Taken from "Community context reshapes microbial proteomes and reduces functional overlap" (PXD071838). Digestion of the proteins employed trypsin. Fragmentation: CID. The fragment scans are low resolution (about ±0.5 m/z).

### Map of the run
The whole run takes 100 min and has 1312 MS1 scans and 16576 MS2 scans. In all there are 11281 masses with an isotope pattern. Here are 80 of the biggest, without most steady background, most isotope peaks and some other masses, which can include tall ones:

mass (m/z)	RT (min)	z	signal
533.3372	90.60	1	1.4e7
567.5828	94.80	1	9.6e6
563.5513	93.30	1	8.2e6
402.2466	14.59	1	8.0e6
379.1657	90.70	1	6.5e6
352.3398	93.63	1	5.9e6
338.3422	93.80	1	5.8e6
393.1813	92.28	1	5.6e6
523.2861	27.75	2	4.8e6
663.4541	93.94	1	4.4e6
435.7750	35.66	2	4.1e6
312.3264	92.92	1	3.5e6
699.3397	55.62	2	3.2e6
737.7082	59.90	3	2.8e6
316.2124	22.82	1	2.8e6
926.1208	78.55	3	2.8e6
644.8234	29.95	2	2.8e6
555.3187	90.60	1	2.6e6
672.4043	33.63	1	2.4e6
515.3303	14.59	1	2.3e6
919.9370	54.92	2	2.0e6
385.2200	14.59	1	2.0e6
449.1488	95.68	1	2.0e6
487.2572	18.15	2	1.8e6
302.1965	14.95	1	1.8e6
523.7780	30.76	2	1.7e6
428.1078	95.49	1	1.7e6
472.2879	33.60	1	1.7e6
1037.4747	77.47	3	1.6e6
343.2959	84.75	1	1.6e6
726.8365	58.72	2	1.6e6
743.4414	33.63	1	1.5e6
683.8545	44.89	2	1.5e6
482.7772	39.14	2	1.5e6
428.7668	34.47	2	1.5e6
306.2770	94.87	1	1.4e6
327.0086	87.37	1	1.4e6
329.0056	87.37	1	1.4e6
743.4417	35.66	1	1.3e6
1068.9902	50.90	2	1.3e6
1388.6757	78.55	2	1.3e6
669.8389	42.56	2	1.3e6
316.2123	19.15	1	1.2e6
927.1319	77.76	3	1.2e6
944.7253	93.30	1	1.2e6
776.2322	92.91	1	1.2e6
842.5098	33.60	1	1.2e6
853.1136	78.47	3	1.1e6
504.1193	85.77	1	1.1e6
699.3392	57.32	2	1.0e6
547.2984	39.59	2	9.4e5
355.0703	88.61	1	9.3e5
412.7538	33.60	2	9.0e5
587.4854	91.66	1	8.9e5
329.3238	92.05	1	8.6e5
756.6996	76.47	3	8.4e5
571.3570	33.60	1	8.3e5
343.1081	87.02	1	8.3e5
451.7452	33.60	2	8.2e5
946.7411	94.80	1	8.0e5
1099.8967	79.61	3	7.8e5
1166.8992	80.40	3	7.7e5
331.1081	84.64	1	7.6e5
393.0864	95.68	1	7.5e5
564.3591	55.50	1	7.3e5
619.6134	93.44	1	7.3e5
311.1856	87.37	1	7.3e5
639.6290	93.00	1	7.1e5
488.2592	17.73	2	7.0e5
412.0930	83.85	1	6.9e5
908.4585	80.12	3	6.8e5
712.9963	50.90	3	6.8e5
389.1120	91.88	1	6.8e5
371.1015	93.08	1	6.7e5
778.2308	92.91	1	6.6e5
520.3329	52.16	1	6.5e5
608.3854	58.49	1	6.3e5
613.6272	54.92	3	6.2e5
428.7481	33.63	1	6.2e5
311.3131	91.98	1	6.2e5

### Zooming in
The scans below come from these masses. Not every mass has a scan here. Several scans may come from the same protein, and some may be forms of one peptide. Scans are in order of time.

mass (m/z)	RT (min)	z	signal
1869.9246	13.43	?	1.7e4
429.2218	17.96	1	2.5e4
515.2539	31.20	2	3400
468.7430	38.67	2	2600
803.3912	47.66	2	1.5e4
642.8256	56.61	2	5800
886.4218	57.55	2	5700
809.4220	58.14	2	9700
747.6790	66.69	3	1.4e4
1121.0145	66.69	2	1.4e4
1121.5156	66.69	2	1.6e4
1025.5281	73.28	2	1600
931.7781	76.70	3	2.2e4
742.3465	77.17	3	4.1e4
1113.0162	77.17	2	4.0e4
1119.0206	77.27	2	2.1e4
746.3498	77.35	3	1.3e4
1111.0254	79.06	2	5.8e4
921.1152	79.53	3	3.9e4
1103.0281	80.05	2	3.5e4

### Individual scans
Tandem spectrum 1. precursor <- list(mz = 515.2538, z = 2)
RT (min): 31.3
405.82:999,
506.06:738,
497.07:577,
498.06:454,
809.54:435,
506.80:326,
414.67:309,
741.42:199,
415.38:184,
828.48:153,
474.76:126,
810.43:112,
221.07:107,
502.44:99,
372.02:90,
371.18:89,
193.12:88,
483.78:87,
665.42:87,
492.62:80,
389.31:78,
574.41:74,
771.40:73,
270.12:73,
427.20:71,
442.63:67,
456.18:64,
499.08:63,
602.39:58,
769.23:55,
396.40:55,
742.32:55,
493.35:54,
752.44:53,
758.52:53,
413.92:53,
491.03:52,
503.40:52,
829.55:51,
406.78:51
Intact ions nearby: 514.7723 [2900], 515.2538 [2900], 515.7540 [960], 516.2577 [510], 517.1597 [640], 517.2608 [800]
Suggested sequence: GYGSYLQNK
Estimated confidence: very strong
From: Uncharacterized protein (SAMN02745229_03863, A0A1M6F7G9, Butyrivibrio fibrisolvens)
Identified fragments: 506.06 = p-H2O++; 809.54 = y(7); 741.42 = a(7); 810.43 = y(7) isotope; 221.07 = b(2); 502.44 = y(4); 193.12 = a(2); 665.42 = y(5); 389.31 = y(3)

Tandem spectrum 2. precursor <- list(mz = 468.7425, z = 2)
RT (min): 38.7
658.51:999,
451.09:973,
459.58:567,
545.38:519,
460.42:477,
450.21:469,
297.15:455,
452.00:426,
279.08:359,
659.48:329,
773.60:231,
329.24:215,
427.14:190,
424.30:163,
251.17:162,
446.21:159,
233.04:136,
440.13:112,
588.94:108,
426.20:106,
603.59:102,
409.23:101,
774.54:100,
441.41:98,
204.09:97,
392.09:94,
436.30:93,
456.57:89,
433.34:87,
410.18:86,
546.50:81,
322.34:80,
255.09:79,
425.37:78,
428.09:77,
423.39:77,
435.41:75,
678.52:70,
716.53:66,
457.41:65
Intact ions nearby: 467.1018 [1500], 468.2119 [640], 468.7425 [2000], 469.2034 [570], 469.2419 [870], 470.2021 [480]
Suggested sequence: YDINNLGK
Estimated confidence: strong
From: Uncharacterized protein (SAMN02745229_03863, A0A1M6F7G9, Butyrivibrio fibrisolvens)
Identified fragments: 658.51 = y(6); 459.58 = p-H2O++; 545.38 = y(5); 279.08 = b(2); 659.48 = y(6) isotope; 773.60 = y(7); 251.17 = a(2); 774.54 = y(7) isotope; 204.09 = y(2); 392.09 = b(3); 546.50 = y(5) isotope; 716.53 = b(6)-NH3

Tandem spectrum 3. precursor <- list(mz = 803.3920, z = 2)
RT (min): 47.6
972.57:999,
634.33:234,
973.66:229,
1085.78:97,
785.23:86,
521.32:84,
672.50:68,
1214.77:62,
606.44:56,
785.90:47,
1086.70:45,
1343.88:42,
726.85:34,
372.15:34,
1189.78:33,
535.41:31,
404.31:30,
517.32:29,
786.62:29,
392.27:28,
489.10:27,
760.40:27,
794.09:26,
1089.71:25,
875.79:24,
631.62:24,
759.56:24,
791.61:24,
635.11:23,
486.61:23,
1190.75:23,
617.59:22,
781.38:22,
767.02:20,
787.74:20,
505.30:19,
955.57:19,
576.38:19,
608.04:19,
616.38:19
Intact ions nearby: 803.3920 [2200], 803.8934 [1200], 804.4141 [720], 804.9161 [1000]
Suggested sequence: YVEELPDENLTQR
Estimated confidence: very strong
From: Uncharacterized protein (SAMN02745229_03863, A0A1M6F7G9, Butyrivibrio fibrisolvens)
Identified fragments: 972.57 = y(8); 634.33 = b(5); 973.66 = y(8) isotope; 1085.78 = y(9); 521.32 = b(4); 672.50 = y(11)++; 1214.77 = y(10); 606.44 = a(5); 1086.70 = y(9) isotope; 1343.88 = y(11); 404.31 = y(3); 517.32 = y(4); 392.27 = b(3); 760.40 = y(6); 1089.71 = b(9); 631.62 = y(5); 955.57 = y(8)-NH3; 616.38 = b(5)-H2O

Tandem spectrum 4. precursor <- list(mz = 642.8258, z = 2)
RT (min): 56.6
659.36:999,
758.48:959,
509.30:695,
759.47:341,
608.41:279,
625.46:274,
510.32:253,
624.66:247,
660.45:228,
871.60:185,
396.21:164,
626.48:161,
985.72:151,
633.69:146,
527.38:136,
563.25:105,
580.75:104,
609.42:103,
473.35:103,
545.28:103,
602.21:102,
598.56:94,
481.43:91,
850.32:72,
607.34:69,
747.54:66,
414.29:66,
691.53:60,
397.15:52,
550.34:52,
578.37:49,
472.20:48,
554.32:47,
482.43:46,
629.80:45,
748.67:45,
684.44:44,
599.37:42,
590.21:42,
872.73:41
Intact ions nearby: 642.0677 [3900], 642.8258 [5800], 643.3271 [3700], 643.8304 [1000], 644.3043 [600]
Suggested sequence: EGLNIVGEYYK
Estimated confidence: very strong
From: Uncharacterized protein (SAMN02745229_03863, A0A1M6F7G9, Butyrivibrio fibrisolvens)
Identified fragments: 659.36 = y(5); 758.48 = y(6); 509.30 = b(5)-H2O; 759.47 = y(6) isotope; 608.41 = b(6)-H2O; 660.45 = y(5) isotope; 871.60 = y(7); 396.21 = b(4)-H2O; 626.48 = b(6); 985.72 = y(8); 527.38 = b(5); 473.35 = y(3); 414.29 = b(4); 578.37 = y(10)++; 872.73 = y(7) isotope

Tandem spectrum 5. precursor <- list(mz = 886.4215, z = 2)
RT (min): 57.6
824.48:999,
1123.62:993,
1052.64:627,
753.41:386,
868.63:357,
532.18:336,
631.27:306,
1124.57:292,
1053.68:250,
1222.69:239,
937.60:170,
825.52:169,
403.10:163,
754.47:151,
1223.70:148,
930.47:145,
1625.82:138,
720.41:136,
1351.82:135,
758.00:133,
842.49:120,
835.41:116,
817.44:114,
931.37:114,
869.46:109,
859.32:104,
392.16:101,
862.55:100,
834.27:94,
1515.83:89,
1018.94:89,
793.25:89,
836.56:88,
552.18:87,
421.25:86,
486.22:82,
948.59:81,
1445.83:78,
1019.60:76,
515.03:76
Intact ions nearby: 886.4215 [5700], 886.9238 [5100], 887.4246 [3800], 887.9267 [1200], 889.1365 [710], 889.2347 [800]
Suggested sequence: EQYEVADIANSEIYK
Estimated confidence: very strong
From: Uncharacterized protein (SAMN02745229_03863, A0A1M6F7G9, Butyrivibrio fibrisolvens)
Identified fragments: 824.48 = y(7); 1123.62 = y(10); 1052.64 = y(9); 753.41 = y(6); 532.18 = b(4)-H2O; 631.27 = b(5)-H2O; 1124.57 = y(10) isotope; 1053.68 = y(9) isotope; 1222.69 = y(11); 937.60 = y(8); 825.52 = y(7) isotope; 403.10 = b(3)-H2O; 754.47 = y(6) isotope; 1223.70 = y(11) isotope; 930.47 = b(8)-H2O; 1625.82 = b(14); 720.41 = b(6); 1351.82 = y(12); 758.00 = y(13)++; 835.41 = b(7); 817.44 = b(7)-H2O; 421.25 = b(3); 948.59 = b(8); 1445.83 = b(13)-NH3; 1019.60 = b(9)

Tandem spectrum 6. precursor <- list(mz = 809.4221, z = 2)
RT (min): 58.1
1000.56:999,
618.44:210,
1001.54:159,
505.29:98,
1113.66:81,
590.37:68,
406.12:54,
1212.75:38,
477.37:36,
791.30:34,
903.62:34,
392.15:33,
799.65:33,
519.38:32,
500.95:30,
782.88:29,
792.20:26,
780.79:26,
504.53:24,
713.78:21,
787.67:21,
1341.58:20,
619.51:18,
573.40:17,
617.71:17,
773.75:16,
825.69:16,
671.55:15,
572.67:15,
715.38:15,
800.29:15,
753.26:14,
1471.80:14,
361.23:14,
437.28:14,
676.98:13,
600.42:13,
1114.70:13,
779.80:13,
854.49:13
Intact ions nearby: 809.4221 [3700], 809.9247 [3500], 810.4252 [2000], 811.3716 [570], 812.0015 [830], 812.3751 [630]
Suggested sequence: IYEVIPGDDQIEVK
Estimated confidence: very strong
From: Uncharacterized protein (SAMN02745229_03863, A0A1M6F7G9, Butyrivibrio fibrisolvens)
Identified fragments: 1000.56 = y(9); 618.44 = b(5); 1001.54 = y(9) isotope; 505.29 = b(4); 1113.66 = y(10); 590.37 = a(5); 406.12 = b(3); 1212.75 = y(11); 477.37 = a(4); 903.62 = y(8); 500.95 = y(9)++; 619.51 = b(5) isotope; 1471.80 = b(13); 600.42 = b(5)-H2O; 1114.70 = y(10) isotope

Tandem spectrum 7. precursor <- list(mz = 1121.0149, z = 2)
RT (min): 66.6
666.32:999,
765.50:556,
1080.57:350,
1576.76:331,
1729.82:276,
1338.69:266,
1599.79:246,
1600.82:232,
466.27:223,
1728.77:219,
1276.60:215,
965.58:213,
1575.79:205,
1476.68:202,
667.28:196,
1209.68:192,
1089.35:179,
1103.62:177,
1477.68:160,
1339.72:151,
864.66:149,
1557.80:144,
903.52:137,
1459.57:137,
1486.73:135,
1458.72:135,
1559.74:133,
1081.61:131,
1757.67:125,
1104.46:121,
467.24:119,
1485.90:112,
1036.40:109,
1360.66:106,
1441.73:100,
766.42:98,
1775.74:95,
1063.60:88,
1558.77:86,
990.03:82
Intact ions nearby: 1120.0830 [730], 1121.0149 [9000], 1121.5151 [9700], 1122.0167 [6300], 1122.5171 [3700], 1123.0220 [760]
Suggested sequence: VANDIENM(+15.99)EEDTVVSLGFDK
Estimated confidence: very strong
From: SEC-C motif-containing protein (SAMN02745229_03039, A0A1M6AUJ1, Butyrivibrio fibrisolvens)
Identified fragments: 666.32 = y(6); 765.50 = y(7); 1080.57 = y(10); 1729.82 = y(15) isotope; 1338.69 = y(12); 1599.79 = y(14); 1600.82 = y(14) isotope; 466.27 = y(4); 1728.77 = y(15); 1276.60 = b(11); 965.58 = y(9); 1575.79 = b(14); 1476.68 = b(13); 667.28 = y(6) isotope; 1209.68 = y(11); 1477.68 = b(13) isotope; 1339.72 = y(12) isotope; 864.66 = y(8); 1557.80 = b(14)-H2O; 903.52 = b(8); 1459.57 = b(13)-NH3; 1458.72 = b(13)-H2O; 1081.61 = y(10) isotope; 1485.90 = y(13); 1360.66 = b(12)-NH3; 766.42 = y(7) isotope; 1775.74 = b(16); 1063.60 = y(10)-NH3

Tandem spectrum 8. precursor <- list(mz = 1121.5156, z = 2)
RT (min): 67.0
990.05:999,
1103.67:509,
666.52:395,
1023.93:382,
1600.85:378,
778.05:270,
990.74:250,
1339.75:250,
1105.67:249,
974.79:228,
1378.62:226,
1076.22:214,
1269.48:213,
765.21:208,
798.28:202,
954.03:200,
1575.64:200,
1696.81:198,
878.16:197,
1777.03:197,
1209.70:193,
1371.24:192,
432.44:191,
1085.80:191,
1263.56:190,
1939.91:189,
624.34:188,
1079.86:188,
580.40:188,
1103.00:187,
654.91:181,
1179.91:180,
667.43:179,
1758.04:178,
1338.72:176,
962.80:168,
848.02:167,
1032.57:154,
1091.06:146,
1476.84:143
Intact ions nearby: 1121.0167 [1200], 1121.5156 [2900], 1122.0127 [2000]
Suggested sequence: VANDIENM(+15.99)EEDTVVSLGFDK via the M+1 peak
Estimated confidence: weak
From: SEC-C motif-containing protein (SAMN02745229_03039, A0A1M6AUJ1, Butyrivibrio fibrisolvens), if the peptide is right
Identified fragments: 666.52 = y(6); 765.21 = y(7); 1575.64 = b(14); 1209.70 = y(11); 1939.91 = y(17)-NH3; 624.34 = b(6)-H2O; 667.43 = y(6) isotope; 1338.72 = y(12); 1032.57 = b(9); 1476.84 = b(13)

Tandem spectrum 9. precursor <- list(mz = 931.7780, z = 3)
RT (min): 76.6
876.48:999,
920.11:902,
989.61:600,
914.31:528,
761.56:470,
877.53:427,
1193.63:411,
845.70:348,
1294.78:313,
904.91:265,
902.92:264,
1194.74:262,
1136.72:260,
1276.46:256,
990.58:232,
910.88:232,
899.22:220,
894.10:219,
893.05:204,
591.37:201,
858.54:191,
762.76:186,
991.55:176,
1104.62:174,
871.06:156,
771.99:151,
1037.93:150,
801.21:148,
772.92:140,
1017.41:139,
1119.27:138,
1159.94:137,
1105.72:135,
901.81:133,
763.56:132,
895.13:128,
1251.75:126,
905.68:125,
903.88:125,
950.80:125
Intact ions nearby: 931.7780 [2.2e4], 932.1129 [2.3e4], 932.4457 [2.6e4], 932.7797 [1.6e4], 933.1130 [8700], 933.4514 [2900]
Suggested sequence: ELADKYGVDIM(+15.99)TM(+15.99)TGFLDGIDESLK
Estimated confidence: very strong
From: SEC-C motif-containing protein (SAMN02745229_03039, A0A1M6AUJ1, Butyrivibrio fibrisolvens)
Identified fragments: 876.48 = y(8) or b(8); 989.61 = y(9); 761.56 = y(7); 1193.63 = y(11); 845.70 = y(15)++; 1294.78 = y(12); 902.92 = b(16)++; 1194.74 = y(11) isotope; 1136.72 = y(10); 1276.46 = y(23)++; 990.58 = y(9) isotope; 894.10 = b(16)-H2O++; 893.05 = y(16)-H2O++; 591.37 = y(5); 858.54 = b(8)-H2O or y(8)-H2O; 1104.62 = b(10); 771.99 = y(14)++; 801.21 = b(14)++; 1119.27 = y(20)++; 1159.94 = b(21)++; 1105.72 = b(10) isotope; 1251.75 = b(11)

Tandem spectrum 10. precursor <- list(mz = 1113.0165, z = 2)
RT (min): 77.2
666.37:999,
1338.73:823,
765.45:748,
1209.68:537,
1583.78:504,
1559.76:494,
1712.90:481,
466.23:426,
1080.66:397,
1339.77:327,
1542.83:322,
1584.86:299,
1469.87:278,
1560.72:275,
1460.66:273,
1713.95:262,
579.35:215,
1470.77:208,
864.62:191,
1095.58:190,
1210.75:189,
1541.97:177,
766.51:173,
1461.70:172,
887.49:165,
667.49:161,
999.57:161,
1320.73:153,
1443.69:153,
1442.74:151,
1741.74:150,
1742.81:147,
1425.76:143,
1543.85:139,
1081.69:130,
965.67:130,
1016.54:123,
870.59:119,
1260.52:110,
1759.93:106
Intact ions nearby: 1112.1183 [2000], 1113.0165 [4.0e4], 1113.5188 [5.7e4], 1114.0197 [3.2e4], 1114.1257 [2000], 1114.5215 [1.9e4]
Relative to scan 7, the neutral mass is about 16.00 Da lighter. Recurring here: that scan's y(4), y(6), y(7), y(8), y(9), y(10), y(11) and y(12). Shifted by that mass: scan 7's b(8) to 887.49, b(11) to 1260.52, b(13) to 1460.66, b(14) to 1559.76, b(16) to 1759.93.
Suggested sequence: VANDIENMEEDTVVSLGFDK
Estimated confidence: very strong
From: SEC-C motif-containing protein (SAMN02745229_03039, A0A1M6AUJ1, Butyrivibrio fibrisolvens)
Identified fragments: 666.37 = y(6); 1338.73 = y(12); 765.45 = y(7); 1209.68 = y(11); 1583.78 = y(14); 1559.76 = b(14); 1712.90 = y(15); 466.23 = y(4); 1080.66 = y(10); 1339.77 = y(12) isotope; 1584.86 = y(14) isotope; 1469.87 = y(13); 1560.72 = b(14) isotope; 1460.66 = b(13); 1713.95 = y(15) isotope; 579.35 = y(5); 1470.77 = y(13) isotope; 864.62 = y(8); 1210.75 = y(11) isotope; 766.51 = y(7) isotope; 1461.70 = b(13) isotope; 887.49 = b(8); 667.49 = y(6) isotope; 999.57 = b(9)-NH3; 1320.73 = y(12)-H2O; 1443.69 = b(13)-NH3; 1442.74 = b(13)-H2O; 1081.69 = y(10) isotope; 965.67 = y(9); 1016.54 = b(9); 1260.52 = b(11); 1759.93 = b(16)

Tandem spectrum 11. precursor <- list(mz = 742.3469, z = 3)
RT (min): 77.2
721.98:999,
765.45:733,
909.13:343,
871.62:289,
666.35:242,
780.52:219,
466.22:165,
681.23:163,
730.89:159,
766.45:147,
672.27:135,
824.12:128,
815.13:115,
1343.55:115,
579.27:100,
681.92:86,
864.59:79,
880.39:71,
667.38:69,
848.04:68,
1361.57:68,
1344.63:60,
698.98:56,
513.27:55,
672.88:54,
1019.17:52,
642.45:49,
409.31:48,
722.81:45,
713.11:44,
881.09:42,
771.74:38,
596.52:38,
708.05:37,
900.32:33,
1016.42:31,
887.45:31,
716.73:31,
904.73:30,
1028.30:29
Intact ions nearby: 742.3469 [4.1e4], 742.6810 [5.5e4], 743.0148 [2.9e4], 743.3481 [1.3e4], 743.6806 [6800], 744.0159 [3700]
The same neutral mass as scan 10, at another charge and at about the same time. Shared peaks include that scan's b(8), b(9), y(4), y(5), y(6), y(7) and y(8).
Suggested sequence: VANDIENMEEDTVVSLGFDK
Estimated confidence: very strong
From: SEC-C motif-containing protein (SAMN02745229_03039, A0A1M6AUJ1, Butyrivibrio fibrisolvens)
Identified fragments: 721.98 = b(13)-H2O++; 765.45 = y(7); 909.13 = b(17)++; 871.62 = b(16)-H2O++; 666.35 = y(6); 780.52 = b(14)++; 466.22 = y(4); 681.23 = b(12)++; 730.89 = b(13)++; 766.45 = y(7) isotope; 672.27 = b(12)-H2O++; 824.12 = b(15)++; 815.13 = b(15)-H2O++; 1343.55 = b(12)-H2O; 579.27 = y(5); 864.59 = y(8); 880.39 = b(16)++; 667.38 = y(6) isotope; 848.04 = y(15)-H2O++; 1361.57 = b(12); 1344.63 = b(12)-H2O isotope; 513.27 = b(5); 642.45 = b(6); 409.31 = y(3); 1016.42 = b(9); 887.45 = b(8)

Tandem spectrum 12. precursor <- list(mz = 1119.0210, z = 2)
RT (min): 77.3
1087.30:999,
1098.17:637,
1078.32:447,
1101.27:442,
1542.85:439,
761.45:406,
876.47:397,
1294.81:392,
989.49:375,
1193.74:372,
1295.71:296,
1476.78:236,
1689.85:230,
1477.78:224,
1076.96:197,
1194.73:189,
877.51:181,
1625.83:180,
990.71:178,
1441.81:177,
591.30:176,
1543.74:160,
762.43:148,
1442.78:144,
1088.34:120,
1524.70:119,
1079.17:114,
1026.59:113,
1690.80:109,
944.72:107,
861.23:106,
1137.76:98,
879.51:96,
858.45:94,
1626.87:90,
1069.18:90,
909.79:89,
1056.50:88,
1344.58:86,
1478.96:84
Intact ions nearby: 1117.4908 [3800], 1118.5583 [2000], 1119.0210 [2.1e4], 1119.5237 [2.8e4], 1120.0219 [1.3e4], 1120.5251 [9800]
Compared with scan 9, this peptide measures about 556.28 Da lighter. Recurring here: scan 9's y(5), y(7), y(9), y(11) and y(12).
Suggested sequence: YGVDIM(+15.99)TM(+15.99)TGFLDGIDESLK
Estimated confidence: very strong
From: SEC-C motif-containing protein (SAMN02745229_03039, A0A1M6AUJ1, Butyrivibrio fibrisolvens)
Identified fragments: 1101.27 = b(10); 1542.85 = y(14); 761.45 = y(7); 876.47 = y(8); 1294.81 = y(12); 989.49 = y(9); 1193.74 = y(11); 1295.71 = y(12) isotope; 1476.78 = b(13); 1689.85 = y(15); 1477.78 = b(13) isotope; 1194.73 = y(11) isotope; 877.51 = y(8) isotope; 1441.81 = y(13); 591.30 = y(5); 1543.74 = y(14) isotope; 762.43 = y(7) isotope; 1442.78 = y(13) isotope; 1524.70 = y(14)-H2O; 1026.59 = b(9)-H2O; 1690.80 = y(15) isotope; 858.45 = y(8)-H2O

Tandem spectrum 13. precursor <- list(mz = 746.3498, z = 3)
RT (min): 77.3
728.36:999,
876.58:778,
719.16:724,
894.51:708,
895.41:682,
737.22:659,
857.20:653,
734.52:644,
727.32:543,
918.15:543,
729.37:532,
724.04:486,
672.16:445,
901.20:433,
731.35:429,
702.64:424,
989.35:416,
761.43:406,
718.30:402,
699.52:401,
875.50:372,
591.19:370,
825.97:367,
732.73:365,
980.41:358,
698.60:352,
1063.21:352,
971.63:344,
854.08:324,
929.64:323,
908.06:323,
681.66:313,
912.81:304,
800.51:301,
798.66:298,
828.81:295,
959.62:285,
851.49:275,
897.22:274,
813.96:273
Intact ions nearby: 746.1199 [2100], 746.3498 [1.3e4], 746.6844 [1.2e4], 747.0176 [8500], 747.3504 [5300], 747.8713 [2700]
The same neutral mass as scan 12, at another charge and at about the same time. The peaks in common include that scan's y(5), y(7) and y(8).
Suggested sequence: YGVDIM(+15.99)TM(+15.99)TGFLDGIDESLK
Estimated confidence: strong
From: SEC-C motif-containing protein (SAMN02745229_03039, A0A1M6AUJ1, Butyrivibrio fibrisolvens)
Identified fragments: 876.58 = y(8); 989.35 = y(9) or b(18)++; 761.43 = y(7); 591.19 = y(5); 681.66 = b(12)++; 959.62 = y(17)++

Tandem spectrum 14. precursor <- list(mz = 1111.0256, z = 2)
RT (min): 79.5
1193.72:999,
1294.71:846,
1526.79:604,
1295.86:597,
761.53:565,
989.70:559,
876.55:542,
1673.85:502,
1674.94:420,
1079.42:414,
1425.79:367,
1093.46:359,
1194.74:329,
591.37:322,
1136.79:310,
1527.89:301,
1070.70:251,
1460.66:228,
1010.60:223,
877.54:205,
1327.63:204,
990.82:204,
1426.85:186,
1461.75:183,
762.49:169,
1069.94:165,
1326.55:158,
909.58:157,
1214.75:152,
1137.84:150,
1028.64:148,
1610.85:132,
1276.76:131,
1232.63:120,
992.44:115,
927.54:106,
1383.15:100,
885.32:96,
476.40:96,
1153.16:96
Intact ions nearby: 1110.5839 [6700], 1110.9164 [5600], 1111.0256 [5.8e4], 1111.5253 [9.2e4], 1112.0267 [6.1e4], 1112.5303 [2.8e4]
Relative to scan 12, the neutral mass is about 15.99 Da lighter. Recurring here: scan 12's y(5), y(7), y(8), y(9), y(11) and y(12). Moved by the same mass: scan 12's b(13) to 1460.66, y(13) to 1425.79, y(14) to 1526.79, y(15) to 1673.85.
Suggested sequence: YGVDIM(+15.99)TMTGFLDGIDESLK
Estimated confidence: very strong
From: SEC-C motif-containing protein (SAMN02745229_03039, A0A1M6AUJ1, Butyrivibrio fibrisolvens)
Identified fragments: 1193.72 = y(11); 1294.71 = y(12); 1526.79 = y(14); 1295.86 = y(12) isotope; 761.53 = y(7); 989.70 = y(9); 876.55 = y(8); 1673.85 = y(15); 1674.94 = y(15) isotope; 1425.79 = y(13); 1194.74 = y(11) isotope; 591.37 = y(5); 1136.79 = y(10); 1527.89 = y(14) isotope; 1460.66 = b(13); 1010.60 = b(9)-H2O; 877.54 = y(8) isotope; 1327.63 = b(12)-H2O; 990.82 = y(9) isotope; 1426.85 = y(13) isotope; 1461.75 = b(13) isotope; 762.49 = y(7) isotope; 909.58 = b(8)-H2O; 1214.75 = b(11)-H2O; 1137.84 = y(10) isotope; 1028.64 = b(9); 1276.76 = y(12)-H2O; 1232.63 = b(11); 927.54 = b(8); 476.40 = y(4)

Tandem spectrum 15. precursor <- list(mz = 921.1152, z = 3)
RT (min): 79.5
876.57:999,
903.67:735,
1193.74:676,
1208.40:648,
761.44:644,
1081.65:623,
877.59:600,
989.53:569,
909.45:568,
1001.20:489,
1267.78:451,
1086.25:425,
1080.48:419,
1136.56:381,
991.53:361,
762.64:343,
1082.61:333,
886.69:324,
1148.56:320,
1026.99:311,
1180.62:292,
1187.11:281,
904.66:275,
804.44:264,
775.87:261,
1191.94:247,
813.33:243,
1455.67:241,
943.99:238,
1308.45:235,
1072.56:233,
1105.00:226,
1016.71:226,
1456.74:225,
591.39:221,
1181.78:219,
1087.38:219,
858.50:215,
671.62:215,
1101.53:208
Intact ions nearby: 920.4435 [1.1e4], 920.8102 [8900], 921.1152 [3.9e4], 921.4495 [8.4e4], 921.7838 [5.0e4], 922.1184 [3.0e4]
Compared with scan 9, this peptide measures about 31.99 Da lighter. Recurring here: scan 9's y(5), y(7), y(9), y(10) and y(11).
Suggested sequence: ELADKYGVDIMTMTGFLDGIDESLK
Estimated confidence: strong
From: SEC-C motif-containing protein (SAMN02745229_03039, A0A1M6AUJ1, Butyrivibrio fibrisolvens)
Identified fragments: 876.57 = y(8) or b(8); 1193.74 = y(11); 1208.40 = b(22)++; 761.44 = y(7); 989.53 = y(9); 1001.20 = b(18)++; 1086.25 = b(20)++; 1136.56 = y(10); 991.53 = b(9); 804.44 = b(15)-H2O++; 775.87 = b(14)-H2O++; 813.33 = b(15)++; 1308.45 = b(24)++; 591.39 = y(5); 858.50 = b(8)-H2O or y(8)-H2O

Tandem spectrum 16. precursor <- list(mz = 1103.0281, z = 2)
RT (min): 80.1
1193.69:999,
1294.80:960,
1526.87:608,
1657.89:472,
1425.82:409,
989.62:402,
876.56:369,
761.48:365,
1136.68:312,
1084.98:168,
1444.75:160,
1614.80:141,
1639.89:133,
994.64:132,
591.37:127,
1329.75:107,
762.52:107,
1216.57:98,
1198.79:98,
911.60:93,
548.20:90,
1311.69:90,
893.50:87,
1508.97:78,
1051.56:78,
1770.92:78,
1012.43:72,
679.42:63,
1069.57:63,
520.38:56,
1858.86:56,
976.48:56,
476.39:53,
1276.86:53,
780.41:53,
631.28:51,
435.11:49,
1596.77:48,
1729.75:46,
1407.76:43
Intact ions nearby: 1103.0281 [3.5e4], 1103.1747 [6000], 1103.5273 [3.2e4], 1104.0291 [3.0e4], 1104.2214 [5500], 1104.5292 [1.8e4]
Compared with scan 14, this peptide measures about 15.99 Da lighter. Shared peaks include that scan's y(7), y(8), y(9), y(10), y(11), y(12), y(13) and y(14). Moved by the same mass: that scan's b(8) to 911.60, b(9) to 1012.43, b(11) to 1216.57, b(13) to 1444.75, y(15) to 1657.89.
Suggested sequence: YGVDIMTMTGFLDGIDESLK
Estimated confidence: very strong
From: SEC-C motif-containing protein (SAMN02745229_03039, A0A1M6AUJ1, Butyrivibrio fibrisolvens)
Identified fragments: 1193.69 = y(11); 1294.80 = y(12); 1526.87 = y(14); 1657.89 = y(15); 1425.82 = y(13); 989.62 = y(9); 876.56 = y(8); 761.48 = y(7); 1136.68 = y(10); 1444.75 = b(13); 1614.80 = b(15); 1639.89 = y(15)-H2O; 994.64 = b(9)-H2O; 591.37 = y(5); 1329.75 = b(12); 1216.57 = b(11); 911.60 = b(8); 548.20 = b(5); 1311.69 = b(12)-H2O; 893.50 = b(8)-H2O; 1508.97 = y(14)-H2O; 1051.56 = b(10)-H2O; 1770.92 = y(16); 1012.43 = b(9); 679.42 = b(6); 1069.57 = b(10); 520.38 = a(5); 1858.86 = b(17); 476.39 = y(4); 1276.86 = y(12)-H2O; 780.41 = b(7); 1596.77 = b(15)-H2O; 1729.75 = b(16); 1407.76 = y(13)-H2O

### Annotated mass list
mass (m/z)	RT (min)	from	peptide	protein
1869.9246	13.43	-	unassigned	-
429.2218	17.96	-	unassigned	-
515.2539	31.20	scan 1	GYGSYLQNK	Uncharacterized protein (A0A1M6F7G9)
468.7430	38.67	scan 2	YDINNLGK	Uncharacterized protein (A0A1M6F7G9)
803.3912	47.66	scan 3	YVEELPDENLTQR	Uncharacterized protein (A0A1M6F7G9)
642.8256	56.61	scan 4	EGLNIVGEYYK	Uncharacterized protein (A0A1M6F7G9)
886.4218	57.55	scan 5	EQYEVADIANSEIYK	Uncharacterized protein (A0A1M6F7G9)
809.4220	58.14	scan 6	IYEVIPGDDQIEVK	Uncharacterized protein (A0A1M6F7G9)
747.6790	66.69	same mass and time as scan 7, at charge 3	VANDIENM(+15.99)EEDTVVSLGFDK	SEC-C motif-containing protein (A0A1M6AUJ1)
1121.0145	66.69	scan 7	VANDIENM(+15.99)EEDTVVSLGFDK	SEC-C motif-containing protein (A0A1M6AUJ1)
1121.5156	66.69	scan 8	VANDIENM(+15.99)EEDTVVSLGFDK via the M+1 peak (uncertain)	SEC-C motif-containing protein (A0A1M6AUJ1), if the peptide is right
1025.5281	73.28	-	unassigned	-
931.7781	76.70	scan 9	ELADKYGVDIM(+15.99)TM(+15.99)TGFLDGIDESLK	SEC-C motif-containing protein (A0A1M6AUJ1)
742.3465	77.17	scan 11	VANDIENMEEDTVVSLGFDK	SEC-C motif-containing protein (A0A1M6AUJ1)
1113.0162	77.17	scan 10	VANDIENMEEDTVVSLGFDK	SEC-C motif-containing protein (A0A1M6AUJ1)
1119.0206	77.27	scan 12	YGVDIM(+15.99)TM(+15.99)TGFLDGIDESLK	SEC-C motif-containing protein (A0A1M6AUJ1)
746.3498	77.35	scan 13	YGVDIM(+15.99)TM(+15.99)TGFLDGIDESLK	SEC-C motif-containing protein (A0A1M6AUJ1)
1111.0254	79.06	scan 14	YGVDIM(+15.99)TMTGFLDGIDESLK	SEC-C motif-containing protein (A0A1M6AUJ1)
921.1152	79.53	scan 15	ELADKYGVDIMTMTGFLDGIDESLK	SEC-C motif-containing protein (A0A1M6AUJ1)
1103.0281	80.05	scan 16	YGVDIMTMTGFLDGIDESLK	SEC-C motif-containing protein (A0A1M6AUJ1)

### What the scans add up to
- Scans 1, 2, 3, 4, 5 and 6: 6 peptides of Uncharacterized protein (SAMN02745229_03863, A0A1M6F7G9, Butyrivibrio fibrisolvens). These scans cover residues 144-157, 188-198, 200-207, 418-445 and 460-468 of its 864 residues.
- Scans 7, 9, 10, 11, 12, 13, 14, 15 and 16: 3 peptides of SEC-C motif-containing protein (SAMN02745229_03039, A0A1M6AUJ1, Butyrivibrio fibrisolvens). These scans cover residues 53-97 of its 168 residues. Scan 8 may belong here too.